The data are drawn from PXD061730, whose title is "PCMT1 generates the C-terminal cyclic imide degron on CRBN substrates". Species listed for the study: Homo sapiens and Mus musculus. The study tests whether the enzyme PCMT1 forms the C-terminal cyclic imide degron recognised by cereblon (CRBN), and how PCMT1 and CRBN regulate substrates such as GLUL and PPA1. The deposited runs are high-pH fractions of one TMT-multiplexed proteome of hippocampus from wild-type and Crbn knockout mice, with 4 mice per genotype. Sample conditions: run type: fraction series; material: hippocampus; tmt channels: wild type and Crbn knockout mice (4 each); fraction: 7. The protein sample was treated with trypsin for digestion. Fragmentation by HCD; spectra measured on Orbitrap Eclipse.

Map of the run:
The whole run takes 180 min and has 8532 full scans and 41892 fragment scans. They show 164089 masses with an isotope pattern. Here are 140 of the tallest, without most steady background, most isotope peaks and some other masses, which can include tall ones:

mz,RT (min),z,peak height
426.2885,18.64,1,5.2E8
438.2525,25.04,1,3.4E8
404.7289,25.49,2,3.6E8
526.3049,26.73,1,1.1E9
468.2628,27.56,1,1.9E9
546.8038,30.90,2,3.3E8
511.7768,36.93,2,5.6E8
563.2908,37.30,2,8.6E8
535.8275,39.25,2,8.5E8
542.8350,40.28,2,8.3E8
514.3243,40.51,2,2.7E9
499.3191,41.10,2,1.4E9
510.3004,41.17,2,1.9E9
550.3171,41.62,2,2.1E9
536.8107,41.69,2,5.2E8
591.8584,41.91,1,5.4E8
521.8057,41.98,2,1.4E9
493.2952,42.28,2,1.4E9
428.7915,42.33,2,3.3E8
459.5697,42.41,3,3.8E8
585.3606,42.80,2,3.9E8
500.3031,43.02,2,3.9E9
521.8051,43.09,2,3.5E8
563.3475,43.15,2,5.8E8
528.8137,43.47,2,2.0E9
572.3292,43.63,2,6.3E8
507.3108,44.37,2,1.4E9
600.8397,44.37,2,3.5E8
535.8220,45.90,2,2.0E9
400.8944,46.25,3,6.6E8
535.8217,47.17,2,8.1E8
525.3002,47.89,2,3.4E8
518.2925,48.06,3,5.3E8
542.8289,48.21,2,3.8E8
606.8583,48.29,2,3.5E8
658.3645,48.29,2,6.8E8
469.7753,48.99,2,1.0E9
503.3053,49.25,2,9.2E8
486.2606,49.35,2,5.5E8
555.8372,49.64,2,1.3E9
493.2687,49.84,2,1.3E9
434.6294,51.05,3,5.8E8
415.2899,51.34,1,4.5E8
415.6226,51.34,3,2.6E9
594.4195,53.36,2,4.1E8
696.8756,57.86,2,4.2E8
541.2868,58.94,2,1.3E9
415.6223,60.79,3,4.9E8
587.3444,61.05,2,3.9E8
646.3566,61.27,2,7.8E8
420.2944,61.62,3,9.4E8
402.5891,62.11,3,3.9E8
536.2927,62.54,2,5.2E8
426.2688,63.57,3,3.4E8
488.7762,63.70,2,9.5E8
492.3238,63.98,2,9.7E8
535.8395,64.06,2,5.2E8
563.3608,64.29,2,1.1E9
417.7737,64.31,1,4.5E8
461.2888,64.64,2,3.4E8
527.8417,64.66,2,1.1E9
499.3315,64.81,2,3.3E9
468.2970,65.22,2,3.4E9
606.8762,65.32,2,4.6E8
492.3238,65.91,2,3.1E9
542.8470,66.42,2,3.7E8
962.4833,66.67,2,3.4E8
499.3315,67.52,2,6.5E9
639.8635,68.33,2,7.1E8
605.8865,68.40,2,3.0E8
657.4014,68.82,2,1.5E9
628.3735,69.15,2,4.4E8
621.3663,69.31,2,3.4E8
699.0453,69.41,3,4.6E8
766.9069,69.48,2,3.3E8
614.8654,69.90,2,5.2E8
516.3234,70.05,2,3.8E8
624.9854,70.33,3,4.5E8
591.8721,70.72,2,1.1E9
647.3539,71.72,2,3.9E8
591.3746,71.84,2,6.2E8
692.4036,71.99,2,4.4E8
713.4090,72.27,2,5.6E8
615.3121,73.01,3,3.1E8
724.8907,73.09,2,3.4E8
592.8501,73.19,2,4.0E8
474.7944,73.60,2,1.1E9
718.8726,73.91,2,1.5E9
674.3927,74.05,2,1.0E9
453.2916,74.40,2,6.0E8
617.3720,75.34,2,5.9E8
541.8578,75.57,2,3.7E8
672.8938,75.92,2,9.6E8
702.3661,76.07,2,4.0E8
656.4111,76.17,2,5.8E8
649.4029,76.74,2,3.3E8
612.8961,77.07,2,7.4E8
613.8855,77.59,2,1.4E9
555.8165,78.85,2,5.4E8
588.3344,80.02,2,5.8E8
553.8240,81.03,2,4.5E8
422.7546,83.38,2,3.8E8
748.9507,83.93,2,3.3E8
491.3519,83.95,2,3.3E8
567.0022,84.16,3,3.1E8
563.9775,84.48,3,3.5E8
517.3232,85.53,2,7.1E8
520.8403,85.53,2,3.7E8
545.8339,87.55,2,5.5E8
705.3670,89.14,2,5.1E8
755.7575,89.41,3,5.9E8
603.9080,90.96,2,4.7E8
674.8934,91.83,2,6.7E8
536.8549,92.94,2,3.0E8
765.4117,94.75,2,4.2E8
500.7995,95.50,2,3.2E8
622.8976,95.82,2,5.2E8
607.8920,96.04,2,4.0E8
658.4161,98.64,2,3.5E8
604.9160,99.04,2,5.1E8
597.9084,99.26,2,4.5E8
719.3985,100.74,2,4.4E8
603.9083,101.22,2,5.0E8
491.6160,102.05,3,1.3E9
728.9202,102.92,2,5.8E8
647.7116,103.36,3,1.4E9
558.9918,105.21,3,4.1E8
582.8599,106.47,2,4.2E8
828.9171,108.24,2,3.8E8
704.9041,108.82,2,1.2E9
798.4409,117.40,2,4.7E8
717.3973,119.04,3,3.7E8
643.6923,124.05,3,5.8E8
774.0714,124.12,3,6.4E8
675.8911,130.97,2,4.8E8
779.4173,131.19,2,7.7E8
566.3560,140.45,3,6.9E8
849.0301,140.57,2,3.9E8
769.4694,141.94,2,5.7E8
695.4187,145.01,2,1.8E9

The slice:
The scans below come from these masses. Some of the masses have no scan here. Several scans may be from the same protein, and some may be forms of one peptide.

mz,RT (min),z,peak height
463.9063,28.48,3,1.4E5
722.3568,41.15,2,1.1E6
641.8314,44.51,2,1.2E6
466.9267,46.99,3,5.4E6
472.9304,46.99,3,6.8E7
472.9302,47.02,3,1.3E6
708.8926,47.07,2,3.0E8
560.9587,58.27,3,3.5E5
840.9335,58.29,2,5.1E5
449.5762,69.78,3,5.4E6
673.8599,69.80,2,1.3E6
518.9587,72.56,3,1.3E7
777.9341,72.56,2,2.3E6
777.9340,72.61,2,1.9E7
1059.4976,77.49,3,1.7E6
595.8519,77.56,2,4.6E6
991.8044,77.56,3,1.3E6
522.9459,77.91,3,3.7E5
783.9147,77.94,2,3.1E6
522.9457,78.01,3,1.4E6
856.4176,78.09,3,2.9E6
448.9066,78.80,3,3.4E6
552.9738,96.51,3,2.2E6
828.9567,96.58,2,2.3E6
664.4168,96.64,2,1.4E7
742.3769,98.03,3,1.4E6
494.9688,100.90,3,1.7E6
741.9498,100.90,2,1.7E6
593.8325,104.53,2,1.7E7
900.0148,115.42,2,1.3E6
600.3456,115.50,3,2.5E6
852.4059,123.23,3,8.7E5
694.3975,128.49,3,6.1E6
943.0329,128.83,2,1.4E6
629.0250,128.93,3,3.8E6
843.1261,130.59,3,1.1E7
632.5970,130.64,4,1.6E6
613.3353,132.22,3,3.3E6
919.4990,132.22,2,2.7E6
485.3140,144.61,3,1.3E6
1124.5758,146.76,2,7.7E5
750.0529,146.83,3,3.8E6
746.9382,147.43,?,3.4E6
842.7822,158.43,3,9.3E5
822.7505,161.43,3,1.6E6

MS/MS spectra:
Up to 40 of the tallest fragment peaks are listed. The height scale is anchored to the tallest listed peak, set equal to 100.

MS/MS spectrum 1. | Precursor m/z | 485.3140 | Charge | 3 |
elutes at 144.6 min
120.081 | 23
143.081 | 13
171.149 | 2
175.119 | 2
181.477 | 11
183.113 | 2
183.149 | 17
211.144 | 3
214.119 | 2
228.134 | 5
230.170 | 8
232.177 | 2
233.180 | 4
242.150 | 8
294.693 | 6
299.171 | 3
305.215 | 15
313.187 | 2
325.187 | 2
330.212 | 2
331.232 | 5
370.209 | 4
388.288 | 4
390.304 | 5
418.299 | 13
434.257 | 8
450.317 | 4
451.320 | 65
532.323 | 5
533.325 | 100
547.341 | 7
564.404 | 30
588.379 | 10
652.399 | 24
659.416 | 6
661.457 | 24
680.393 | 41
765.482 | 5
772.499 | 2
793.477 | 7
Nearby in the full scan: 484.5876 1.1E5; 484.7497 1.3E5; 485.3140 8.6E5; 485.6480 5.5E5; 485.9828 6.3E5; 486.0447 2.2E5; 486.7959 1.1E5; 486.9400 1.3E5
Assigned peaks: 451.320 (y(1)); 564.404 (y(2)); 661.457 (y(3)); 331.232 (y(3)^2+); 418.299 (b(1)); 533.325 (b(2)); 680.393 (b(3)); 793.477 (b(4)); 390.304 (a(1)); 652.399 (a(3)); 765.482 (a(4)); 183.149 (internal-LP-28); 211.144 (internal-LP); 120.081 (imm(F)); 305.215 (intact tag)
Best match: [+304.2071]-LDFLPLK[+304.2071], 0.99
Source protein: AN1-type zinc finger protein 2B (Zfand2b, Q91X58)

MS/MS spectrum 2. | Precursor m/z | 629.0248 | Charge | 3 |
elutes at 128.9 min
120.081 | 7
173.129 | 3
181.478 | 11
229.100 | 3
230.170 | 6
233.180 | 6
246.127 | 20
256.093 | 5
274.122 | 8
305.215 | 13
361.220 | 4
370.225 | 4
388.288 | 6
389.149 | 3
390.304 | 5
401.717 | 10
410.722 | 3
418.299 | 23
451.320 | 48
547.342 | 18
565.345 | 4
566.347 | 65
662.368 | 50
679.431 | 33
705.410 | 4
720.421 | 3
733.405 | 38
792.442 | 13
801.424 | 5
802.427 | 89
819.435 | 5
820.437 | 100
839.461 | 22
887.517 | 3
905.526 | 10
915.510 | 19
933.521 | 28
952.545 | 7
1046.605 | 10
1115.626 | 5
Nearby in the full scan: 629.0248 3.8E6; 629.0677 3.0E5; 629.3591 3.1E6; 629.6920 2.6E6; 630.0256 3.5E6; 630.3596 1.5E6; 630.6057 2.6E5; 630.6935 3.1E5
Assigned peaks: 451.320 (y(1)); 566.347 (y(2)); 679.431 (y(3)); 839.461 (y(4)); 952.545 (y(5)); 418.299 (b(1)); 547.342 (b(2)); 662.368 (b(3)); 733.405 (b(4)); 820.437 (b(5)); 933.521 (b(6)); 1046.605 (b(7)); 802.427 (b(5)-18); 915.510 (b(6)-18); 390.304 (a(1)); 705.410 (a(4)); 792.442 (a(5)); 905.526 (a(6)); 246.127 (internal-LC[+57.0215]-28); 274.122 (internal-LC[+57.0215]); 389.149 (internal-C[+57.0215]LD); 305.215 (intact tag)
Best match: [+304.2071]-LEDASILC[+57.0215]LDK[+304.2071], 0.99
Source protein: Guanylate cyclase soluble subunit alpha-1 (Gucy1a1, Q9ERL9)

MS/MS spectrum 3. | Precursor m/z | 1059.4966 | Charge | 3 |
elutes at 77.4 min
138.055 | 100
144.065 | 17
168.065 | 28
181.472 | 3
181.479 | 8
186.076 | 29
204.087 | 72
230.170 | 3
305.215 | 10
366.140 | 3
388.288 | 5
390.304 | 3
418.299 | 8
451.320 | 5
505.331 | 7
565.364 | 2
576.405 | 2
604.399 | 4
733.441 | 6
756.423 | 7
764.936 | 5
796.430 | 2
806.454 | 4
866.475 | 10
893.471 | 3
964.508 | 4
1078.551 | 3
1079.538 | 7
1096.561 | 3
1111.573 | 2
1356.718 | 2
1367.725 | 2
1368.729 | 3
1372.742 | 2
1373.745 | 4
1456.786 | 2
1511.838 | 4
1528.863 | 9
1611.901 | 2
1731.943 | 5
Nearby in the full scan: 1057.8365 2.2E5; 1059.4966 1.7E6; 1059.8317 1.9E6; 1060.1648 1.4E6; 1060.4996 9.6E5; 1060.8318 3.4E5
Assigned peaks: 451.320 (y(1)); 565.364 (y(2)); 796.430 (y(4)); 1111.573 (y(7)); 418.299 (b(1)); 505.331 (b(2)); 604.399 (b(3)); 733.441 (b(4)); 893.471 (b(5)); 964.508 (b(6)); 1078.551 (b(7)); 390.304 (a(1)); 576.405 (a(3)); 138.055 (HexNAc fragment); 144.065 (HexNAc fragment); 168.065 (HexNAc-2H2O); 186.076 (HexNAc-H2O); 204.087 (HexNAc); 366.140 (HexHexNAc); 764.936 (Y0^2+); 866.475 (Y1^2+); 1528.863 (Y0); 1731.943 (Y1); 305.215 (intact tag)
Best match: [+304.2071]-LSVEC[+57.0215]ANK[+304.2071] with an N-glycan of about 1648 Da, composition not settled, 0.90
Source protein: Synaptophysin (Syp, Q62277)

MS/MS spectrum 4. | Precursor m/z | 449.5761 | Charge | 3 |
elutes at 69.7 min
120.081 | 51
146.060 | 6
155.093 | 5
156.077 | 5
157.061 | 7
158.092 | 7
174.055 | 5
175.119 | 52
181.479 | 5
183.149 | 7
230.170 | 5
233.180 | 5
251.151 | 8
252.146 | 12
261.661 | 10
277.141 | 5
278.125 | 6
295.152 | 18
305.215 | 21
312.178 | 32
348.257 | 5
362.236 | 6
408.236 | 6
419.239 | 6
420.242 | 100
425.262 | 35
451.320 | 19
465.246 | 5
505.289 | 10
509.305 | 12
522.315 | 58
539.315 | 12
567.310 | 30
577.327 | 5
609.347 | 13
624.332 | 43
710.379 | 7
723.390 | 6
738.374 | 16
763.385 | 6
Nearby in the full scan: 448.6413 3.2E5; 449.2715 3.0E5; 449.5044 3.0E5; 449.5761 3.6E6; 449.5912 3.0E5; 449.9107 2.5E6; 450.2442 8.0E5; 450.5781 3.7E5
Assigned peaks: 175.119 (y(1)); 312.178 (y(2)); 425.262 (y(3)); 522.315 (y(4)); 261.661 (y(4)^2+); 609.347 (y(5)); 723.390 (y(6)); 420.242 (b(1)); 567.310 (b(2)); 624.332 (b(3)); 738.374 (b(4)); 158.092 (y(1)-17); 295.152 (y(2)-17); 408.236 (y(3)-17); 505.289 (y(4)-17); 763.385 (y(7)-17); 539.315 (a(2)); 710.379 (a(4)); 251.151 (internal-LH); 120.081 (imm(F)); 305.215 (intact tag)
Best match: [+304.2071]-DFGNSPLHR, 0.99
Source protein: Polypyrimidine tract-binding protein 2 (Ptbp2, Q91Z31)

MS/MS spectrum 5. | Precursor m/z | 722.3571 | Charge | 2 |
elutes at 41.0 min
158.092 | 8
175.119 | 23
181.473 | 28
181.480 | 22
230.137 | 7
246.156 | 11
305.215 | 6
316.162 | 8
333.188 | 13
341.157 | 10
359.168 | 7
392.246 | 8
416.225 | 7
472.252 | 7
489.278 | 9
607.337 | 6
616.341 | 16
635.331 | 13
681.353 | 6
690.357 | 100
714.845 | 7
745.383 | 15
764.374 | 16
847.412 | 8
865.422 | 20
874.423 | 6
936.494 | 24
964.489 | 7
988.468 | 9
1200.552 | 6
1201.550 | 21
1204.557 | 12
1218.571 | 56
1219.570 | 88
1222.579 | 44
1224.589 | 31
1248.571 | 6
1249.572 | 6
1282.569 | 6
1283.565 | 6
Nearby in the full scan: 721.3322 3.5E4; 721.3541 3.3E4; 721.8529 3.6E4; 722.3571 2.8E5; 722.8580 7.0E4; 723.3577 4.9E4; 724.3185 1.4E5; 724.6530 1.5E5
Assigned peaks: 175.119 (y(1)); 246.156 (y(2)); 333.188 (y(3)); 392.246 (b(1)); 635.331 (b(3)); 764.374 (b(4)); 865.422 (b(5)); 964.489 (b(6)); 158.092 (y(1)-17); 316.162 (y(3)-17); 416.225 (y(4)-64); 616.341 (y(6)-64); 745.383 (y(7)-64); 874.423 (y(8)-64); 988.468 (y(9)-64); 847.412 (b(5)-18); 607.337 (a(3)); 936.494 (a(6)); 690.357 (parent-64^2+); 305.215 (intact tag)
Best match: [+304.2071]-SNEETVM[+15.9949]SAR, 0.99
Source protein: Nuclear speckle splicing regulatory protein 1 (Nsrp1, Q5NCR9)

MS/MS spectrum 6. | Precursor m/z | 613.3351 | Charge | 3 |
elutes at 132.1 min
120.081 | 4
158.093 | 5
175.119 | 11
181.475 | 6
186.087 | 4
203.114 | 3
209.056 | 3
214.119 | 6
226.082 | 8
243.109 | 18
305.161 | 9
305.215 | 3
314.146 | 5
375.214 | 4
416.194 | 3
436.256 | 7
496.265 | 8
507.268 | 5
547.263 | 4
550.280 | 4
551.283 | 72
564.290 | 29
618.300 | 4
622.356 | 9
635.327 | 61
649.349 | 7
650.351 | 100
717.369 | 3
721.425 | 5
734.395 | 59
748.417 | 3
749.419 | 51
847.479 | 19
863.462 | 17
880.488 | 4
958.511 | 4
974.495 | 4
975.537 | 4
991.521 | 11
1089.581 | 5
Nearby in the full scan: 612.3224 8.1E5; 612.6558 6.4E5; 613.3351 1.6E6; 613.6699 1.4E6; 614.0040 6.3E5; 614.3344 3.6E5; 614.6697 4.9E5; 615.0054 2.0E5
Assigned peaks: 175.119 (y(1)); 507.268 (y(4)); 564.290 (y(5)); 635.327 (y(6)); 734.395 (y(7)); 847.479 (y(8)); 975.537 (y(9)); 1089.581 (y(10)); 436.256 (b(1)); 551.283 (b(2)); 650.351 (b(3)); 749.419 (b(4)); 863.462 (b(5)); 991.521 (b(6)); 158.093 (y(1)-17); 305.161 (y(2)-17); 547.263 (y(5)-17); 618.300 (y(6)-17); 717.369 (y(7)-17); 958.511 (y(9)-17); 974.495 (b(6)-17); 622.356 (a(3)); 721.425 (a(4)); 186.087 (internal-GQ); 214.119 (internal-VN); 243.109 (internal-NQ); 314.146 (internal-AGGQ); 120.081 (imm(F)); 305.215 (intact tag)
Best match: [+304.2071]-MDVVNQLVAGGQFR, 0.99
Source protein: Synaptophysin (Syp, Q62277)

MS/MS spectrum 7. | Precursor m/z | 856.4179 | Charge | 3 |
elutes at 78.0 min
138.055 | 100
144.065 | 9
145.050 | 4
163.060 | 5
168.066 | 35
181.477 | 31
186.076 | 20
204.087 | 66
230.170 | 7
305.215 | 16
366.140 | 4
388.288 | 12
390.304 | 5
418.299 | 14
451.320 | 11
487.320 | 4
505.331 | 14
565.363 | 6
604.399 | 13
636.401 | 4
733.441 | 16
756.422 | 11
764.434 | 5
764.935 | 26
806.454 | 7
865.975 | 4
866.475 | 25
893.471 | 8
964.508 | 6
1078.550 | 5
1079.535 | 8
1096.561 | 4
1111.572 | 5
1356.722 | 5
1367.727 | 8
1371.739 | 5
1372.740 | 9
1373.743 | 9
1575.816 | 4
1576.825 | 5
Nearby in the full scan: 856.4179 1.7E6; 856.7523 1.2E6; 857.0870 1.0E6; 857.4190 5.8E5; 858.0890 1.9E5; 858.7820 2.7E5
Assigned peaks: 451.320 (y(1)); 565.363 (y(2)); 636.401 (y(3)); 1111.572 (y(7)); 418.299 (b(1)); 505.331 (b(2)); 604.399 (b(3)); 733.441 (b(4)); 893.471 (b(5)); 964.508 (b(6)); 1078.550 (b(7)); 487.320 (b(2)-18); 390.304 (a(1)); 138.055 (HexNAc fragment); 144.065 (HexNAc fragment); 168.066 (HexNAc-2H2O); 186.076 (HexNAc-H2O); 204.087 (HexNAc); 366.140 (HexHexNAc); 764.935 (Y0^2+); 866.475 (Y1^2+); 305.215 (intact tag)
Best match: [+304.2071]-LSVEC[+57.0215]ANK[+304.2071] with an N-glycan of about 1038 Da, composition not settled, 0.90
Source protein: Synaptophysin (Syp, Q62277)

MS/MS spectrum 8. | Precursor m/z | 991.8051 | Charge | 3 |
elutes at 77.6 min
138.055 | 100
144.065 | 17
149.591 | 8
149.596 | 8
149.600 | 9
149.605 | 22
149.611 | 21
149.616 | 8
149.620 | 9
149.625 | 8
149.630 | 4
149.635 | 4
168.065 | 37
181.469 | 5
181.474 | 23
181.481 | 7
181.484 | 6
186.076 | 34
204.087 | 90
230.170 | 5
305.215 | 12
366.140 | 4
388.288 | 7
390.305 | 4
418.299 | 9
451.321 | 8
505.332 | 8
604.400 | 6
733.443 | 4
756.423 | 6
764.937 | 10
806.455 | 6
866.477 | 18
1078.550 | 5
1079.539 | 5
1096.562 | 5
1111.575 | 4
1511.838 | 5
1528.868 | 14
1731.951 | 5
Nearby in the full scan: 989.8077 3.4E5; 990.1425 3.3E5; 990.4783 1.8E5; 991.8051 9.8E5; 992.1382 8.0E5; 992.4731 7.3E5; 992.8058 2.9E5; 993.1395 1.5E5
Assigned peaks: 451.321 (y(1)); 1111.575 (y(7)); 418.299 (b(1)); 505.332 (b(2)); 604.400 (b(3)); 733.443 (b(4)); 1078.550 (b(7)); 390.305 (a(1)); 138.055 (HexNAc fragment); 144.065 (HexNAc fragment); 168.065 (HexNAc-2H2O); 186.076 (HexNAc-H2O); 204.087 (HexNAc); 366.140 (HexHexNAc); 764.937 (Y0^2+); 866.477 (Y1^2+); 1528.868 (Y0); 1731.951 (Y1); 305.215 (intact tag)
Best match: [+304.2071]-LSVEC[+57.0215]ANK[+304.2071] carrying about 1445 Da of N-glycan of unsettled composition, 0.90
Source protein: Synaptophysin (Syp, Q62277)

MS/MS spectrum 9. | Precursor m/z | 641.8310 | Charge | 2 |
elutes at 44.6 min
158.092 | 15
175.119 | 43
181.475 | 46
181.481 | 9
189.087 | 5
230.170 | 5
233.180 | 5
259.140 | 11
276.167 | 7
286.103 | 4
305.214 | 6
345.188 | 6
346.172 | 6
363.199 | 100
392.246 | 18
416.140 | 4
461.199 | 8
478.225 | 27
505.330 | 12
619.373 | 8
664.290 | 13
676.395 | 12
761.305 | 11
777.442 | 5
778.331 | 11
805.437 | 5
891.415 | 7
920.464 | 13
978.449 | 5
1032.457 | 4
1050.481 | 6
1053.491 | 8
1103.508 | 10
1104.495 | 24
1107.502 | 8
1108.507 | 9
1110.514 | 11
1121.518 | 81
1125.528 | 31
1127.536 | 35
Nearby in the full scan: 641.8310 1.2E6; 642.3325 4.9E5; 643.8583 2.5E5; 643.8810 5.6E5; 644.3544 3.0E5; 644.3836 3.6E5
Assigned peaks: 175.119 (y(1)); 276.167 (y(2)); 363.199 (y(3)); 478.225 (y(4)); 664.290 (y(6)); 778.331 (y(7)); 891.415 (y(8)); 392.246 (b(1)); 505.330 (b(2)); 619.373 (b(3)); 676.395 (b(4)); 805.437 (b(5)); 920.464 (b(6)); 158.092 (y(1)-17); 259.140 (y(2)-17); 345.188 (y(3)-18); 346.172 (y(3)-17); 461.199 (y(4)-17); 761.305 (y(7)-17); 777.442 (a(5)); 189.087 (internal-ST); 416.140 (internal-NGED); 305.214 (intact tag)
Best match: [+304.2071]-SLNGEDSTR, 0.99
Source protein: E3 ubiquitin-protein ligase RNF115 (Rnf115, Q9D0C1)

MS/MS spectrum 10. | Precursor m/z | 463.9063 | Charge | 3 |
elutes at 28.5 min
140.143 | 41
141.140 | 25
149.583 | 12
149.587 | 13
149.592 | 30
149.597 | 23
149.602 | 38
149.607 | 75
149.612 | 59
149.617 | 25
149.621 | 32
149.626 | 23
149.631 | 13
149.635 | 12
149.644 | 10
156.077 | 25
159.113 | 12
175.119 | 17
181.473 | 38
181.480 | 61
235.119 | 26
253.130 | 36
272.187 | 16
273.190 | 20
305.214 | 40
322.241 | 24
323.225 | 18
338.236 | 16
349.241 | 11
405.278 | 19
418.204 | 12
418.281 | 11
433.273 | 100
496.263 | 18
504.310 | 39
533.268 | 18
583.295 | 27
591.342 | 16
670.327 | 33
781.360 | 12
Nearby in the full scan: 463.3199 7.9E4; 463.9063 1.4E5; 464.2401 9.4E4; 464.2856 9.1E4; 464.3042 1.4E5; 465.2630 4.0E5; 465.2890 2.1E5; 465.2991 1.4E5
Assigned peaks: 156.077 (y(1)); 253.130 (y(2)); 496.263 (y(4)); 583.295 (y(5)); 670.327 (y(6)); 433.273 (b(1)); 504.310 (b(2)); 591.342 (b(3)); 235.119 (y(2)-18); 781.360 (y(7)-18); 405.278 (a(1)); 418.204 (internal-SSSR); 305.214 (intact tag)
Best match: [+304.2071]-QASESSSRPH, 0.99
Source protein: Uridine-cytidine kinase 2 (Uck2, Q99PM9)

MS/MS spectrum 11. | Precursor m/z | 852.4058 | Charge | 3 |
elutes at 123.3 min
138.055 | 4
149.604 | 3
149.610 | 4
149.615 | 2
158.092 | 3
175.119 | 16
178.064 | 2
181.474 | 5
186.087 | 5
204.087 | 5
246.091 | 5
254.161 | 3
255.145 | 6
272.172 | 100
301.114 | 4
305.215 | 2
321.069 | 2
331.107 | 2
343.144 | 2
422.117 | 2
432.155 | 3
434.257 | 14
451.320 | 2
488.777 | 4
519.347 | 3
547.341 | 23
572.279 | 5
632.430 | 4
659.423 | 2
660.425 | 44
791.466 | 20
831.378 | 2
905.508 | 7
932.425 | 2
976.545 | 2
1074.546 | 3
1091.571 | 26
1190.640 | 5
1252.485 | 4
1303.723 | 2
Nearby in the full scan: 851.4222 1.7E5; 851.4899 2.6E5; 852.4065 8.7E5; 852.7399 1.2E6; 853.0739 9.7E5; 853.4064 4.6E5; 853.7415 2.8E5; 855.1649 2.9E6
Assigned peaks: 175.119 (y(1)); 272.172 (y(2)); 572.279 (y(6)); 831.378 (y(8)); 932.425 (y(9)); 1252.485 (y(11)); 434.257 (b(1)); 547.341 (b(2)); 660.425 (b(3)); 791.466 (b(4)); 905.508 (b(5)); 976.545 (b(6)); 1091.571 (b(7)); 1190.640 (b(8)); 1303.723 (b(9)); 158.092 (y(1)-17); 254.161 (y(2)-18); 255.145 (y(2)-17); 1074.546 (b(7)-17); 519.347 (a(2)); 632.430 (a(3)); 186.087 (internal-NA); 246.091 (internal-MN); 301.114 (internal-NAD); 321.069 (internal-C[+57.0215]C[+57.0215]); 422.117 (internal-C[+57.0215]C[+57.0215]T); 432.155 (internal-MNAD); 305.215 (intact tag)
Best match: [+304.2071]-ELLMNADVIC[+57.0215]C[+57.0215]TC[+57.0215]VGAGDPR, 0.99
Source protein: Regulator of nonsense transcripts 1 (Upf1, Q9EPU0)

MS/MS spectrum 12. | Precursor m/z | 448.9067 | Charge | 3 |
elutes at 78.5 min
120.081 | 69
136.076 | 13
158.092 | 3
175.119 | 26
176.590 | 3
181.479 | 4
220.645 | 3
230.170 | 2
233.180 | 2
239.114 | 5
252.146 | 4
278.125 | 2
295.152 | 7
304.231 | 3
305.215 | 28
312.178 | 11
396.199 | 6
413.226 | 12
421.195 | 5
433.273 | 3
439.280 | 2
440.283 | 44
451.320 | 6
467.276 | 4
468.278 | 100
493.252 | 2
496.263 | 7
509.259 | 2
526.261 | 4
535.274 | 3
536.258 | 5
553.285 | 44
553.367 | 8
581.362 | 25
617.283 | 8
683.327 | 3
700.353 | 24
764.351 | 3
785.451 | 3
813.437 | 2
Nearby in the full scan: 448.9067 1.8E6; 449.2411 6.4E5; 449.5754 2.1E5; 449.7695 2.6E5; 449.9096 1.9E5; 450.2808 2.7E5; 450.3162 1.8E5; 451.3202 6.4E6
Assigned peaks: 175.119 (y(1)); 312.178 (y(2)); 413.226 (y(3)); 617.283 (y(5)); 764.351 (y(6)); 468.278 (b(1)); 581.362 (b(2)); 785.451 (b(4)); 158.092 (y(1)-17); 295.152 (y(2)-17); 396.199 (y(3)-17); 496.263 (y(4)-64); 553.285 (y(5)-64); 700.353 (y(6)-64); 813.437 (y(7)-64); 440.283 (a(1)); 553.367 (a(2)); 239.114 (internal-TH); 120.081 (imm(F)); 136.076 (imm(Y)); 305.215 (intact tag)
Best match: [+304.2071]-YIFGM[+15.9949]THR, 0.99
Source protein: NADH dehydrogenase [ubiquinone] 1 alpha subcomplex subunit 9, mitochondrial (Ndufa9, Q9DC69)

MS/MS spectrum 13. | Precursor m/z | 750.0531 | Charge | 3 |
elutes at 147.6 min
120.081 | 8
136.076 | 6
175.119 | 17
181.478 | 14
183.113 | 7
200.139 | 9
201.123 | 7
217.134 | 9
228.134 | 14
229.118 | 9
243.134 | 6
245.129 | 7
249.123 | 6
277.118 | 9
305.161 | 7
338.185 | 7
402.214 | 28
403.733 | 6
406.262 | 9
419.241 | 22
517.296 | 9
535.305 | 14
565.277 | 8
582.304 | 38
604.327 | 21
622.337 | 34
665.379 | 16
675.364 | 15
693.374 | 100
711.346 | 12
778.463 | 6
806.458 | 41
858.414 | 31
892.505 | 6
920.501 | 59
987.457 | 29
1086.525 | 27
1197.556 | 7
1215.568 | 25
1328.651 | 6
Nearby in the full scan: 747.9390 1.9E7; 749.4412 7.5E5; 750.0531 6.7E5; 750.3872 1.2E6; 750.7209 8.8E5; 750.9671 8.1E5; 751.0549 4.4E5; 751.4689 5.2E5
Assigned peaks: 175.119 (y(1)); 419.241 (y(3)); 582.304 (y(4)); 711.346 (y(5)); 858.414 (y(6)); 987.457 (y(7)); 1086.525 (y(8)); 1215.568 (y(9)); 1328.651 (y(10)); 406.262 (b(1)); 535.305 (b(2)); 622.337 (b(3)); 693.374 (b(4)); 806.458 (b(5)); 920.501 (b(6)); 305.161 (y(2)-17); 402.214 (y(3)-17); 565.277 (y(4)-17); 1197.556 (y(9)-18); 517.296 (b(2)-18); 604.327 (b(3)-18); 675.364 (b(4)-18); 665.379 (a(4)); 778.463 (a(5)); 892.505 (a(6)); 200.139 (internal-LN-28); 201.123 (internal-EV-28); 217.134 (internal-PF-28); 228.134 (internal-LN); 229.118 (internal-EV); 243.134 (internal-IE); 245.129 (internal-PF); 249.123 (internal-EF-28); 277.118 (internal-EF); 120.081 (imm(F)); 136.076 (imm(Y))
Best match: [+304.2071]-TESALNIEVEFEYPFR, 0.99
Source protein: Synaptophysin (Syp, Q62277)

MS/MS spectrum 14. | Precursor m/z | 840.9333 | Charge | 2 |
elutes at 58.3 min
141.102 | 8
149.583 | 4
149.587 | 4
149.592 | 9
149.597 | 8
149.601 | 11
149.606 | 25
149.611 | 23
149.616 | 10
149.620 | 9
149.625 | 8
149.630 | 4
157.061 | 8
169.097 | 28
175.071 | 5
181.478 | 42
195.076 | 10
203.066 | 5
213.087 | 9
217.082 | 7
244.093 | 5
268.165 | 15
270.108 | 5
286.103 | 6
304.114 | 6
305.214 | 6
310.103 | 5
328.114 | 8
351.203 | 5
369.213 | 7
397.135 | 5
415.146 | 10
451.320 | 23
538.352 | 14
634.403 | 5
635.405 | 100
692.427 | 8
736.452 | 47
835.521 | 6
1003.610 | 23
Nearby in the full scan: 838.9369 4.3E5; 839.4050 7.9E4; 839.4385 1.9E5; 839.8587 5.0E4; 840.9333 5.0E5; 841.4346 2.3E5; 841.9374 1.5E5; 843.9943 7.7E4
Assigned peaks: 451.320 (y(1)); 538.352 (y(2)); 635.405 (y(3)); 736.452 (y(4)); 835.521 (y(5)); 1003.610 (y(7)); 213.087 (b(2)-18); 328.114 (b(3)-18); 415.146 (b(4)-18); 141.102 (internal-AP-28); 157.061 (internal-SS-18); 169.097 (internal-AP); 175.071 (internal-SS); 203.066 (internal-DS); 217.082 (internal-TD); 268.165 (internal-PAV); 286.103 (internal-TDS-18); 304.114 (internal-TDS); 369.213 (internal-PAVT); 305.214 (intact tag)
Best match: ETDSSSAPAVTPSK[+304.2071], 0.90
Source protein: Ubiquitin carboxyl-terminal hydrolase 14 (Usp14, Q9JMA1)

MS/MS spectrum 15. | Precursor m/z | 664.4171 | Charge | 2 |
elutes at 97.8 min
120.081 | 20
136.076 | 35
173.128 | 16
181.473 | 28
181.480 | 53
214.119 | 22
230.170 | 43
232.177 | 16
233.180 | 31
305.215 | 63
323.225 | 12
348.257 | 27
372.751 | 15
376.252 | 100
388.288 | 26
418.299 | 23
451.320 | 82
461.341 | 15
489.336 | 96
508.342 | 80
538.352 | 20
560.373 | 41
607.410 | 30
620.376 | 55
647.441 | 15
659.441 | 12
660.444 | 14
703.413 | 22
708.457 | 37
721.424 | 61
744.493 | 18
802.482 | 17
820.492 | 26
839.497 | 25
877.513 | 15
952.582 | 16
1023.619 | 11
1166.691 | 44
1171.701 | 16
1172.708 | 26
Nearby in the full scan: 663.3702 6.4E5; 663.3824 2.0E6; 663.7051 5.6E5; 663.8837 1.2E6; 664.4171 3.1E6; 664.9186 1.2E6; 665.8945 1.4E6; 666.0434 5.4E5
Assigned peaks: 451.320 (y(1)); 508.342 (y(2)); 607.410 (y(3)); 708.457 (y(4)); 839.497 (y(5)); 952.582 (y(6)); 376.252 (b(1)); 489.336 (b(2)); 620.376 (b(3)); 721.424 (b(4)); 820.492 (b(5)); 877.513 (b(6)); 703.413 (b(4)-18); 802.482 (b(5)-18); 348.257 (a(1)); 461.341 (a(2)); 305.215 (intact tag)
Best match: [+304.2071]-ALMTVGK[+304.2071], 0.99
Source protein: Asparagine--tRNA ligase, cytoplasmic (Nars1, Q8BP47)

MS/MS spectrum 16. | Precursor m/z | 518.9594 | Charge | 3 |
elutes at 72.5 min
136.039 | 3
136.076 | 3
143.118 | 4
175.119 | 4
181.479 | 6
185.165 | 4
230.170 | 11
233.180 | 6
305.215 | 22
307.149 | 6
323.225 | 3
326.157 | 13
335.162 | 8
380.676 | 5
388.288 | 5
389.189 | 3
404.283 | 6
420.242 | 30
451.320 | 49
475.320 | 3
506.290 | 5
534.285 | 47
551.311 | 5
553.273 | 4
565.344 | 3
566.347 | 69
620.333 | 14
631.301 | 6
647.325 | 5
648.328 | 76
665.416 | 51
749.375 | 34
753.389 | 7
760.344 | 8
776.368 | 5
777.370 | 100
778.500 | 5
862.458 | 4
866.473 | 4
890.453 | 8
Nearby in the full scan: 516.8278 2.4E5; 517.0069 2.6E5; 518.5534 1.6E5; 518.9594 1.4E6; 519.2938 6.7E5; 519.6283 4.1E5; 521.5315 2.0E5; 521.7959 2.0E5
Assigned peaks: 451.320 (y(1)); 566.347 (y(2)); 665.416 (y(3)); 778.500 (y(4)); 420.242 (b(1)); 534.285 (b(2)); 648.328 (b(3)); 777.370 (b(4)); 890.453 (b(5)); 631.301 (b(3)-17); 760.344 (b(4)-17); 506.290 (a(2)); 620.333 (a(3)); 749.375 (a(4)); 862.458 (a(5)); 305.215 (intact tag)
Best match: [+304.2071]-DNNEIVDK[+304.2071], 0.99
Source protein: Active breakpoint cluster region-related protein (Abr, Q5SSL4)

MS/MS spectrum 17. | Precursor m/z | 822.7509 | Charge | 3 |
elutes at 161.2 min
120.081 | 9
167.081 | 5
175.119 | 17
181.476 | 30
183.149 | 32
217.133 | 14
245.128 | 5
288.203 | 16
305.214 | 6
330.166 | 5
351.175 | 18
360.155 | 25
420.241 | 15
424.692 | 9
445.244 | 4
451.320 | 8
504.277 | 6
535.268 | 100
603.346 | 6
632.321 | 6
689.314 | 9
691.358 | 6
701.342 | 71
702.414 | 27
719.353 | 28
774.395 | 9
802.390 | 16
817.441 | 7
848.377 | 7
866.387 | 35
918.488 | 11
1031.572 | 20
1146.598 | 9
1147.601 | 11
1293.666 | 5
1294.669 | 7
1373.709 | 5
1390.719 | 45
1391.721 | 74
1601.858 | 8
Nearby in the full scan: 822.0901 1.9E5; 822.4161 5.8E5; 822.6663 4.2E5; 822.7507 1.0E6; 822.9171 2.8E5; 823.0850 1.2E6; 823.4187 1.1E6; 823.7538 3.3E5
Assigned peaks: 175.119 (y(1)); 288.203 (y(2)); 504.277 (y(4)); 603.346 (y(5)); 702.414 (y(6)); 817.441 (y(7)); 918.488 (y(8)); 1031.572 (y(9)); 1146.598 (y(10)); 1293.666 (y(11)); 1390.719 (y(12)); 420.241 (b(1)); 535.268 (b(2)); 632.321 (b(3)); 719.353 (b(4)); 866.387 (b(5)); 701.342 (b(4)-18); 802.390 (b(5)-64); 848.377 (b(5)-18); 691.358 (a(4)); 217.133 (internal-PF-28); 245.128 (internal-PF); 330.166 (internal-DLT); 360.155 (internal-PFD); 689.314 (internal-PFDLTD); 120.081 (imm(F)); 305.214 (intact tag); 1147.601 (y(10) iso1); 1294.669 (y(11) iso1); 1391.721 (y(12) iso1)
Best match: [+304.2071]-DDPSM[+15.9949]PLPFDLTDVVSELR, 0.99
Source protein: Alpha-ketoglutarate-dependent dioxygenase FTO (Fto, Q8BGW1)

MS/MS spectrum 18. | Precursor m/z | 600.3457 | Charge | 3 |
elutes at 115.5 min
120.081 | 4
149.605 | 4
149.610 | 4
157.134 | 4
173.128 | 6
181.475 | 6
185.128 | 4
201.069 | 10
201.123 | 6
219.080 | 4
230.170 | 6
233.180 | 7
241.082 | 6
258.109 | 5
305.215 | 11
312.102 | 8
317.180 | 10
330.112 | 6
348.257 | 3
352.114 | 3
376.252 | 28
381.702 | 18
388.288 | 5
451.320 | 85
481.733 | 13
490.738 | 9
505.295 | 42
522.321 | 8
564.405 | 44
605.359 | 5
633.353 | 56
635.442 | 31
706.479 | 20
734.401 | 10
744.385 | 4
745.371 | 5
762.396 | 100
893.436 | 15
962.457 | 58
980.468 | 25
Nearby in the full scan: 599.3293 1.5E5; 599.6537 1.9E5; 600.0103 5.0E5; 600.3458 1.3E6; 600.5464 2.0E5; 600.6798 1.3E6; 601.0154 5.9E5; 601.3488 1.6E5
Assigned peaks: 451.320 (y(1)); 564.405 (y(2)); 635.442 (y(3)); 706.479 (y(4)); 376.252 (b(1)); 505.295 (b(2)); 633.353 (b(3)); 762.396 (b(4)); 893.436 (b(5)); 980.468 (b(6)); 744.385 (b(4)-18); 745.371 (b(4)-17); 962.457 (b(6)-18); 348.257 (a(1)); 605.359 (a(3)); 734.401 (a(4)); 157.134 (internal-LA-28); 173.128 (internal-SL-28); 185.128 (internal-LA); 201.069 (internal-MS-18); 201.123 (internal-SL); 219.080 (internal-MS); 258.109 (internal-EQ); 305.215 (intact tag)
Best match: [+304.2071]-AEQEMSLAALK[+304.2071], 0.99
Source protein: mRNA-decapping enzyme 1A (Dcp1a, Q91YD3)

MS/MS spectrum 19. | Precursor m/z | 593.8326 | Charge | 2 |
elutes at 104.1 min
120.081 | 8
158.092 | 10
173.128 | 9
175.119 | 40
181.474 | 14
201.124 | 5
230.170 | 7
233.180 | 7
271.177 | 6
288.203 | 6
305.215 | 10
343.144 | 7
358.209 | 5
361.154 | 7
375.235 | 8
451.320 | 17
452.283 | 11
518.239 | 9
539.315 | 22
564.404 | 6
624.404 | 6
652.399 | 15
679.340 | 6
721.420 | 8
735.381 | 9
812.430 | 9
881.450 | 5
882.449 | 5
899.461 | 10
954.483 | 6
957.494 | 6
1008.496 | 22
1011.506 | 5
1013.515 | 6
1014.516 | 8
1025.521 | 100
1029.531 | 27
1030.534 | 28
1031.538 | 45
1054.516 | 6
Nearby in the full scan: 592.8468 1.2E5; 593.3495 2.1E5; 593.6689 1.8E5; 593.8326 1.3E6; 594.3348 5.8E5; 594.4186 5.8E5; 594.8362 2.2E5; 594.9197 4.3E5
Assigned peaks: 175.119 (y(1)); 288.203 (y(2)); 375.235 (y(3)); 735.381 (y(6)); 452.283 (b(1)); 539.315 (b(2)); 652.399 (b(3)); 812.430 (b(4)); 899.461 (b(5)); 158.092 (y(1)-17); 271.177 (y(2)-17); 358.209 (y(3)-17); 518.239 (y(4)-17); 881.450 (b(5)-18); 624.404 (a(3)); 343.144 (internal-SLC[+57.0215]-18); 361.154 (internal-SLC[+57.0215]); 120.081 (imm(F)); 305.215 (intact tag); 882.449 (b(5)-18 iso1)
Best match: [+304.2071]-FSLC[+57.0215]SIR, 0.99
Source protein: Disintegrin and metalloproteinase domain-containing protein 10 (Adam10, O35598)

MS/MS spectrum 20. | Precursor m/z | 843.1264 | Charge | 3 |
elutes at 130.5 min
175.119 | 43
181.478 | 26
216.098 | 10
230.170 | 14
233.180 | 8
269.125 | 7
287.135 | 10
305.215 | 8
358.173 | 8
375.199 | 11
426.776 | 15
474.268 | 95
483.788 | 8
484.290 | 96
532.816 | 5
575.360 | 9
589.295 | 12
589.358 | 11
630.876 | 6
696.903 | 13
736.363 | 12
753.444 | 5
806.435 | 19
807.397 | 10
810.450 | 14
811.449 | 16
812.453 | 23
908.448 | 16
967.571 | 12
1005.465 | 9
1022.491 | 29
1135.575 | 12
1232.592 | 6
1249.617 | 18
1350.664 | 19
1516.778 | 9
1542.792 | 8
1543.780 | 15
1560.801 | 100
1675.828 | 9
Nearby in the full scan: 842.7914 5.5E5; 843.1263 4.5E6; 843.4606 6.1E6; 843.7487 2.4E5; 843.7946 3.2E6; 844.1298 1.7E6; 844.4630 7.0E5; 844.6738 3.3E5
Assigned peaks: 175.119 (y(1)); 375.199 (y(3)); 474.268 (y(4)); 589.295 (y(5)); 736.363 (y(6)); 807.397 (y(7)); 908.448 (y(8)); 1022.491 (y(9)); 1135.575 (y(10)); 1249.617 (y(11)); 1350.664 (y(12)); 1560.801 (y(14)); 1675.828 (y(15)); 426.776 (b(2)^2+); 967.571 (b(3)); 484.290 (b(3)^2+); 532.816 (b(4)^2+); 589.358 (b(5)^2+); 696.903 (b(7)^2+); 753.444 (b(8)^2+); 287.135 (y(2)-17); 358.173 (y(3)-17); 1005.465 (y(9)-17); 1232.592 (y(11)-17); 1542.792 (y(14)-18); 1543.780 (y(14)-17); 630.876 (b(6)-18^2+); 216.098 (internal-TN); 305.215 (intact tag)
Best match: [+304.2071]-K[+304.2071]DDPLTNLNTAFDVAER, 0.99
Source protein: Alpha-actinin-1 (Actn1, Q7TPR4)

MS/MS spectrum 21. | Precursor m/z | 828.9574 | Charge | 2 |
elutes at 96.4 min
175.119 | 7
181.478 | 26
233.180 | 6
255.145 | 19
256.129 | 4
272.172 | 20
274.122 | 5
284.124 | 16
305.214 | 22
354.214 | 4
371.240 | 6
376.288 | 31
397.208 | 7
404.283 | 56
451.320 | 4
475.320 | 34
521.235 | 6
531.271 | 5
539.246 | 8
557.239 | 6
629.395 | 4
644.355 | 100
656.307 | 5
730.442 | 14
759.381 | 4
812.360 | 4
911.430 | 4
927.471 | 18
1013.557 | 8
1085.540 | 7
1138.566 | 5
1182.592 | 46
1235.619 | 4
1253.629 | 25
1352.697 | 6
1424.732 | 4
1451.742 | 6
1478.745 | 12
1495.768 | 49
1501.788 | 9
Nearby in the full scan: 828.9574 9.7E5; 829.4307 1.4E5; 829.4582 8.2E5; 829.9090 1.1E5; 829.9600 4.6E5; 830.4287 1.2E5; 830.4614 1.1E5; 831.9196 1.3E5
Assigned peaks: 175.119 (y(1)); 272.172 (y(2)); 371.240 (y(3)); 531.271 (y(4)); 644.355 (y(5)); 759.381 (y(6)); 927.471 (y(8)); 1085.540 (y(10)); 1182.592 (y(11)); 1253.629 (y(12)); 404.283 (b(1)); 475.320 (b(2)); 629.395 (b(4)); 730.442 (b(5)); 1013.557 (b(8)); 255.145 (y(2)-17); 354.214 (y(3)-17); 1235.619 (y(12)-18); 376.288 (a(1)); 256.129 (internal-PGT); 274.122 (internal-LC[+57.0215]); 284.124 (internal-PAD); 397.208 (internal-PADL); 539.246 (internal-PGTPAD); 557.239 (internal-PADLC[+57.0215]); 656.307 (internal-PADLC[+57.0215]V); 305.214 (intact tag)
Best match: [+304.2071]-VAPGTPADLC[+57.0215]VPR, 0.99
Source protein: Tyrosine-protein phosphatase non-receptor type 4 (Ptpn4, Q9WU22)

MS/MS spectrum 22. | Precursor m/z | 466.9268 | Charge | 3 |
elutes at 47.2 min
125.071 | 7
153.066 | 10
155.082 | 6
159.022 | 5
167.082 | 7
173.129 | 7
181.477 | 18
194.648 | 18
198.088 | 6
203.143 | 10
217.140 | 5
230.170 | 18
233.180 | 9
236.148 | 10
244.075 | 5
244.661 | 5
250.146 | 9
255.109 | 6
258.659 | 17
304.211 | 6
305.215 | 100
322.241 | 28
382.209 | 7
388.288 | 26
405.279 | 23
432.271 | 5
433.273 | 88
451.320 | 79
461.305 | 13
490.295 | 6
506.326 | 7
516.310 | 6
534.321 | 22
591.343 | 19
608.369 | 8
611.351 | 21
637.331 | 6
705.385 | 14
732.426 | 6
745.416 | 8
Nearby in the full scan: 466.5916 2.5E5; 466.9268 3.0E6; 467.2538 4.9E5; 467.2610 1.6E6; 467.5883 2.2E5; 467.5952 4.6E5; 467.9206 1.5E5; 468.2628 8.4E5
Assigned peaks: 451.320 (y(1)); 611.351 (y(2)); 433.273 (b(1)); 534.321 (b(2)); 591.343 (b(3)); 705.385 (b(4)); 516.310 (b(2)-18); 405.279 (a(1)); 506.326 (a(2)); 198.088 (internal-NT[-18.0106]); 244.075 (internal-T[-18.0106]C[+57.0215]); 255.109 (internal-GNT[-18.0106]); 305.215 (intact tag)
Best match: [+304.2071]-QTGNT[-18.0106]C[+57.0215]K[+304.2071], 0.90
Source protein: Synaptophysin (Syp, Q62277)

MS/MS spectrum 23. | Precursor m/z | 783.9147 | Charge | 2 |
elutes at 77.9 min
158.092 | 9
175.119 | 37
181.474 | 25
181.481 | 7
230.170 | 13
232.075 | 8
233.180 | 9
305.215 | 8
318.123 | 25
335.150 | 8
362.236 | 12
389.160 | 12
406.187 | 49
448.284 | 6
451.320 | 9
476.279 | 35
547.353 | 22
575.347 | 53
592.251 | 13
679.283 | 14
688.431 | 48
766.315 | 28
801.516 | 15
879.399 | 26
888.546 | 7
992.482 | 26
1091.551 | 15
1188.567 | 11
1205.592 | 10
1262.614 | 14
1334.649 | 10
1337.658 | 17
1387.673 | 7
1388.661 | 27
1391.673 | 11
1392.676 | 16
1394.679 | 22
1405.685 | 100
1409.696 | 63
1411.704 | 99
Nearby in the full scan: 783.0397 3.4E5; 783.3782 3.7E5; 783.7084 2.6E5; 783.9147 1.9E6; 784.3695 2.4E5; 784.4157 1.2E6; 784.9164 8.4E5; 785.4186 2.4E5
Assigned peaks: 175.119 (y(1)); 335.150 (y(2)); 406.187 (y(3)); 592.251 (y(5)); 679.283 (y(6)); 766.315 (y(7)); 879.399 (y(8)); 992.482 (y(9)); 1091.551 (y(10)); 1205.592 (y(11)); 362.236 (b(1)); 476.279 (b(2)); 575.347 (b(3)); 688.431 (b(4)); 801.516 (b(5)); 888.546 (b(6)); 158.092 (y(1)-17); 318.123 (y(2)-17); 389.160 (y(3)-17); 1188.567 (y(11)-17); 448.284 (a(2)); 547.353 (a(3)); 232.075 (internal-AC[+57.0215]); 305.215 (intact tag)
Best match: [+304.2071]-GNVLLSSGEAC[+57.0215]R, 0.99
Source protein: N-alpha-acetyltransferase 10 (Naa10, Q9QY36)

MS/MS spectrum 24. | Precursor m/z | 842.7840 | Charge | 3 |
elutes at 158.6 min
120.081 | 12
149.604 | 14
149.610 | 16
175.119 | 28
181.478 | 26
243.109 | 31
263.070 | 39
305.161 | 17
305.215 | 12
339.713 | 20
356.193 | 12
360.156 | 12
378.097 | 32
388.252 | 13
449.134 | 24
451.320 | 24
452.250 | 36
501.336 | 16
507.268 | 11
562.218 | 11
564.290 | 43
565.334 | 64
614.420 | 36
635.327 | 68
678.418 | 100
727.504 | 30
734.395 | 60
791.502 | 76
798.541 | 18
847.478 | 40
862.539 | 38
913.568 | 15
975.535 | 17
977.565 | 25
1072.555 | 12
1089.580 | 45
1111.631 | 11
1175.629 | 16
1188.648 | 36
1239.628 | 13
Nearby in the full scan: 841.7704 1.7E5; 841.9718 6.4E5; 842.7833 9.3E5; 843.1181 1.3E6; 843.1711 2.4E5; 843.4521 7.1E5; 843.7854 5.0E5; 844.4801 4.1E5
Compared with scan 6, the neutral mass is about 688.35 Da heavier. Shared peaks include that scan's y(1), y(4), y(5), y(6), y(7), y(8), y(9) and y(10). Shifted by that mass: that scan's b(2) to 1239.628 (b(8) here).
Assigned peaks: 175.119 (y(1)); 507.268 (y(4)); 564.290 (y(5)); 635.327 (y(6)); 734.395 (y(7)); 847.478 (y(8)); 975.535 (y(9)); 1089.580 (y(10)); 1188.648 (y(11)); 452.250 (b(1)); 565.334 (b(2)); 678.418 (b(3)); 791.502 (b(4)); 862.539 (b(5)); 977.565 (b(6)); 1239.628 (b(8)); 305.161 (y(2)-17); 1072.555 (y(10)-17); 501.336 (b(2)-64); 614.420 (b(3)-64); 727.504 (b(4)-64); 798.541 (b(5)-64); 913.568 (b(6)-64); 1175.629 (b(8)-64); 243.109 (internal-NQ); 263.070 (internal-DM[+15.9949]); 356.193 (internal-NQL); 378.097 (internal-DM[+15.9949]D); 449.134 (internal-ADM[+15.9949]D); 120.081 (imm(F)); 305.215 (intact tag)
Best match: [+304.2071]-M[+15.9949]LLLADM[+15.9949]DVVNQLVAGGQFR, 0.99
Source protein: Synaptophysin (Syp, Q62277)

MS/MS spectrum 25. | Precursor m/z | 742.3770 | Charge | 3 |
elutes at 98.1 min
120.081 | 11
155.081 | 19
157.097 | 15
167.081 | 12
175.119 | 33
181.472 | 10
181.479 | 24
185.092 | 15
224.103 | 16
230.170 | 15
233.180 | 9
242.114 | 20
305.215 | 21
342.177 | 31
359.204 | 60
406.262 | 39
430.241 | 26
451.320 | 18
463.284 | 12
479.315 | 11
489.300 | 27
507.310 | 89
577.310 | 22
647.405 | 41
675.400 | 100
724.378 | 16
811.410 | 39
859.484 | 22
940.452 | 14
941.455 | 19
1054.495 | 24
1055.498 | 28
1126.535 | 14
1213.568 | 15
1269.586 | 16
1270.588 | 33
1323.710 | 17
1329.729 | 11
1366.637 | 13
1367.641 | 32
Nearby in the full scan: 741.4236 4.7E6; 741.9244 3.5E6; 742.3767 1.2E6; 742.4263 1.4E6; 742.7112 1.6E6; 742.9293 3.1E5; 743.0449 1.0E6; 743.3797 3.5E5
Assigned peaks: 175.119 (y(1)); 359.204 (y(3)); 430.241 (y(4)); 577.310 (y(5)); 724.378 (y(6)); 811.410 (y(7)); 940.452 (y(8)); 1054.495 (y(9)); 1269.586 (y(12)); 1366.637 (y(13)); 406.262 (b(1)); 507.310 (b(2)); 675.400 (b(4)); 859.484 (b(6)); 342.177 (y(3)-17); 489.300 (b(2)-18); 479.315 (a(2)); 647.405 (a(4)); 155.081 (internal-PG); 157.097 (internal-PS-28); 167.081 (internal-PS-18); 185.092 (internal-PS); 224.103 (internal-SPG-18); 242.114 (internal-SPG); 120.081 (imm(F)); 305.215 (intact tag); 1055.498 (y(9) iso1)
Best match: [+304.2071]-TTPAPSPGSANESFFAPSR, 0.99
Source protein: Mid1-interacting protein 1 (Mid1ip1, Q9CQ20)

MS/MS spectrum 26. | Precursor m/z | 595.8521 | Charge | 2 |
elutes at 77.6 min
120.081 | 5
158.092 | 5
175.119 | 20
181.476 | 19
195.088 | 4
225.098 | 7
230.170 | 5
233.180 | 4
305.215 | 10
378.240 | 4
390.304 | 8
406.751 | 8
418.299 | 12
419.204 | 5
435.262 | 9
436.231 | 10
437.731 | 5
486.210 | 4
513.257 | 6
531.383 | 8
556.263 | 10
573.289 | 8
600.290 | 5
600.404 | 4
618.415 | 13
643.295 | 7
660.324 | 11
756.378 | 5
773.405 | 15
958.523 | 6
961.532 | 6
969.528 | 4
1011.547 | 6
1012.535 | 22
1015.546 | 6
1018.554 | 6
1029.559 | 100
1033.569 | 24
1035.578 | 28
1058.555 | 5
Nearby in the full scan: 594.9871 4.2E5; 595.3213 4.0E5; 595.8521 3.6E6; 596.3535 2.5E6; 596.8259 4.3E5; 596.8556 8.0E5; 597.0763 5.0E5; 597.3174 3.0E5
Assigned peaks: 175.119 (y(1)); 436.231 (y(4)); 573.289 (y(5)); 660.324 (y(6)); 773.405 (y(7)); 418.299 (b(1)); 531.383 (b(2)); 618.415 (b(3)); 378.240 (b(4)^2+); 406.751 (b(5)^2+); 435.262 (b(6)^2+); 158.092 (y(1)-17); 419.204 (y(4)-17); 556.263 (y(5)-17); 643.295 (y(6)-17); 756.378 (y(7)-17); 600.404 (b(3)-18); 390.304 (a(1)); 120.081 (imm(F)); 305.215 (intact tag)
Best match: [+304.2071]-ILSHGGFR, 0.99
Source protein: Interleukin enhancer-binding factor 2 (Ilf2, Q9CXY6)

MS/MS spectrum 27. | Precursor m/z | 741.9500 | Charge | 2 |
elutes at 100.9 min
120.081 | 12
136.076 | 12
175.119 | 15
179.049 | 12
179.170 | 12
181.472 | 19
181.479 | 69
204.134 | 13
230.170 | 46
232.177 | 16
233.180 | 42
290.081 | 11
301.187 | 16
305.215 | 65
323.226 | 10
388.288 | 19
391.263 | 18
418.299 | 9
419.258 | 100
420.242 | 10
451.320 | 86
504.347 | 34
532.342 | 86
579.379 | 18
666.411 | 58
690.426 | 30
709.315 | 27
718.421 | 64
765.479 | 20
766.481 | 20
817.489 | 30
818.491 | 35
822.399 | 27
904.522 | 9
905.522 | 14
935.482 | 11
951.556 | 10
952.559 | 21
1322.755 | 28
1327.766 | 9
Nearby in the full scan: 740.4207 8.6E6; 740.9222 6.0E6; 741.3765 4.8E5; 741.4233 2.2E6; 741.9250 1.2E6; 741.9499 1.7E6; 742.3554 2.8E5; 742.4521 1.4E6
Assigned peaks: 451.320 (y(1)); 579.379 (y(2)); 666.411 (y(3)); 765.479 (y(4)); 951.556 (y(5)); 419.258 (b(1)); 532.342 (b(2)); 718.421 (b(3)); 817.489 (b(4)); 904.522 (b(5)); 391.263 (a(1)); 504.347 (a(2)); 690.426 (a(3)); 305.215 (intact tag)
Best match: [+304.2071]-NLWVSQK[+304.2071], 0.99
Source protein: Neurofascin (Nfasc, A0A087WPX3)

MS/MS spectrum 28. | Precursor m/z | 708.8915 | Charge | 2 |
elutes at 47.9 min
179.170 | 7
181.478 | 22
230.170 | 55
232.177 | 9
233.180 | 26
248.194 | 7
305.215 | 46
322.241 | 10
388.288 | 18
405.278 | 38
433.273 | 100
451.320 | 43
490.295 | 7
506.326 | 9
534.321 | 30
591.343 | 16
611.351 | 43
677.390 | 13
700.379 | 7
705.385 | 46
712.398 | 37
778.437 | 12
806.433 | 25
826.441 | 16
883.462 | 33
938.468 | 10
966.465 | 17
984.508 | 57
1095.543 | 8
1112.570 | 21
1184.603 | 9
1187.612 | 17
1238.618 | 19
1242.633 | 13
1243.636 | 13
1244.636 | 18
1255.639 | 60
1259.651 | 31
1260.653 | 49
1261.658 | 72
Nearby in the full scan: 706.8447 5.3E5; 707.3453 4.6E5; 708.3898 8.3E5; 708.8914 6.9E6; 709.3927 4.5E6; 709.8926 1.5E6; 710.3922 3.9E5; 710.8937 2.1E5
Relative to scan 22, the neutral mass is about 18.01 Da heavier. The peaks in common include that scan's b(1), b(2), b(3), b(4), y(1) and y(2).
Assigned peaks: 451.320 (y(1)); 611.351 (y(2)); 712.398 (y(3)); 826.441 (y(4)); 883.462 (y(5)); 984.508 (y(6)); 433.273 (b(1)); 534.321 (b(2)); 591.343 (b(3)); 705.385 (b(4)); 806.433 (b(5)); 966.465 (b(6)); 405.278 (a(1)); 506.326 (a(2)); 677.390 (a(4)); 778.437 (a(5)); 938.468 (a(6)); 700.379 (parent-17^2+); 305.215 (intact tag)
Best match: [+304.2071]-QTGNTC[+57.0215]K[+304.2071], 0.99
Source protein: Synaptophysin (Syp, Q62277)

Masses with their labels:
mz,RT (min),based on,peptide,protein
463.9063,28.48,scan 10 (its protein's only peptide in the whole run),[+304.2071]-QASESSSRPH,Uck2 (rests on one peptide)
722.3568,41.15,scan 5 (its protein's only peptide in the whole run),[+304.2071]-SNEETVM[+15.9949]SAR,Nsrp1 (rests on one peptide)
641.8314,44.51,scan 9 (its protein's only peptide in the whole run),[+304.2071]-SLNGEDSTR,Rnf115 (rests on one peptide)
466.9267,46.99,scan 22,[+304.2071]-QTGNT[-18.0106]C[+57.0215]K[+304.2071],Syp
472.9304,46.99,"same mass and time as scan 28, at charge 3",[+304.2071]-QTGNTC[+57.0215]K[+304.2071],Syp
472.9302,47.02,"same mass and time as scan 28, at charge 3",[+304.2071]-QTGNTC[+57.0215]K[+304.2071],Syp
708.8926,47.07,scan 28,[+304.2071]-QTGNTC[+57.0215]K[+304.2071],Syp
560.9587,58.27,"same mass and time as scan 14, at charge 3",ETDSSSAPAVTPSK[+304.2071],Usp14
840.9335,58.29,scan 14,ETDSSSAPAVTPSK[+304.2071],Usp14
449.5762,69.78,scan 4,[+304.2071]-DFGNSPLHR,Ptbp2
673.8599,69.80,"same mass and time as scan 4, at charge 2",[+304.2071]-DFGNSPLHR,Ptbp2
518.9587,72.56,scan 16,[+304.2071]-DNNEIVDK[+304.2071],Abr
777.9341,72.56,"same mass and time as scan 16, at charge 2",[+304.2071]-DNNEIVDK[+304.2071],Abr
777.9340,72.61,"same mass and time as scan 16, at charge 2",[+304.2071]-DNNEIVDK[+304.2071],Abr
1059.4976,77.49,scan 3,"[+304.2071]-LSVEC[+57.0215]ANK[+304.2071] with an N-glycan of about 1648 Da, composition not settled",Syp
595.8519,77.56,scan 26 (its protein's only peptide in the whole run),[+304.2071]-ILSHGGFR,Ilf2 (rests on one peptide)
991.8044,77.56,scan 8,"[+304.2071]-LSVEC[+57.0215]ANK[+304.2071], glycosylated (about 1445 Da of glycan, composition uncertain)",Syp
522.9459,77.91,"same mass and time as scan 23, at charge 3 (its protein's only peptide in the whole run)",[+304.2071]-GNVLLSSGEAC[+57.0215]R,Naa10 (rests on one peptide)
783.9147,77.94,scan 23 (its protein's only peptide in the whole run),[+304.2071]-GNVLLSSGEAC[+57.0215]R,Naa10 (rests on one peptide)
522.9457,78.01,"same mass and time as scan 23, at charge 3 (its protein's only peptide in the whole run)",[+304.2071]-GNVLLSSGEAC[+57.0215]R,Naa10 (rests on one peptide)
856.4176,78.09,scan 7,[+304.2071]-LSVEC[+57.0215]ANK[+304.2071] plus an N-glycan near 1038 Da; its composition is open,Syp
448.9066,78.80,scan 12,[+304.2071]-YIFGM[+15.9949]THR,Ndufa9
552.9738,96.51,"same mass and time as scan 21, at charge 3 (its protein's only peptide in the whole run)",[+304.2071]-VAPGTPADLC[+57.0215]VPR,Ptpn4 (rests on one peptide)
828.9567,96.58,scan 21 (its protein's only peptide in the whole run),[+304.2071]-VAPGTPADLC[+57.0215]VPR,Ptpn4 (rests on one peptide)
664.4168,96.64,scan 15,[+304.2071]-ALMTVGK[+304.2071],Nars1
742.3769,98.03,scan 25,[+304.2071]-TTPAPSPGSANESFFAPSR,Mid1ip1
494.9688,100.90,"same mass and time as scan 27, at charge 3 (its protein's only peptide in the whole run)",[+304.2071]-NLWVSQK[+304.2071],Nfasc (rests on one peptide)
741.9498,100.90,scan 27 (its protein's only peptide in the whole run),[+304.2071]-NLWVSQK[+304.2071],Nfasc (rests on one peptide)
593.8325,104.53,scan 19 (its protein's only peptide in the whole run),[+304.2071]-FSLC[+57.0215]SIR,Adam10 (rests on one peptide)
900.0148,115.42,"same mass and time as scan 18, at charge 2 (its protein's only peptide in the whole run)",[+304.2071]-AEQEMSLAALK[+304.2071],Dcp1a (rests on one peptide)
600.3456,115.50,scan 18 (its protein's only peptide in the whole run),[+304.2071]-AEQEMSLAALK[+304.2071],Dcp1a (rests on one peptide)
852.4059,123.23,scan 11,[+304.2071]-ELLMNADVIC[+57.0215]C[+57.0215]TC[+57.0215]VGAGDPR,Upf1
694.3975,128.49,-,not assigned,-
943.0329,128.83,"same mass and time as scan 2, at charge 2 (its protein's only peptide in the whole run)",[+304.2071]-LEDASILC[+57.0215]LDK[+304.2071],Gucy1a1 (rests on one peptide)
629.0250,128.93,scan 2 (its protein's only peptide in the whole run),[+304.2071]-LEDASILC[+57.0215]LDK[+304.2071],Gucy1a1 (rests on one peptide)
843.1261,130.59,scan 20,[+304.2071]-K[+304.2071]DDPLTNLNTAFDVAER,Actn1
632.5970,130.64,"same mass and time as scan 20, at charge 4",[+304.2071]-K[+304.2071]DDPLTNLNTAFDVAER,Actn1
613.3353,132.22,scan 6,[+304.2071]-MDVVNQLVAGGQFR,Syp
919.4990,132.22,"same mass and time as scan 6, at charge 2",[+304.2071]-MDVVNQLVAGGQFR,Syp
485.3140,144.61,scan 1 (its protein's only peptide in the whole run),[+304.2071]-LDFLPLK[+304.2071],Zfand2b (rests on one peptide)
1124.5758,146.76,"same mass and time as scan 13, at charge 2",[+304.2071]-TESALNIEVEFEYPFR,Syp
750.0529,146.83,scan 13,[+304.2071]-TESALNIEVEFEYPFR,Syp
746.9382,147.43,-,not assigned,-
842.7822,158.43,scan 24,[+304.2071]-M[+15.9949]LLLADM[+15.9949]DVVNQLVAGGQFR,Syp
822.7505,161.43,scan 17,[+304.2071]-DDPSM[+15.9949]PLPFDLTDVVSELR,Fto

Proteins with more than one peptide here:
- Scans 3, 6, 7, 8, 13, 22, 24 and 28: 5 peptides of Synaptophysin (Syp, Q62277). These scans cover residues 1-20, 53-76 and 186-192 of its 314 residues.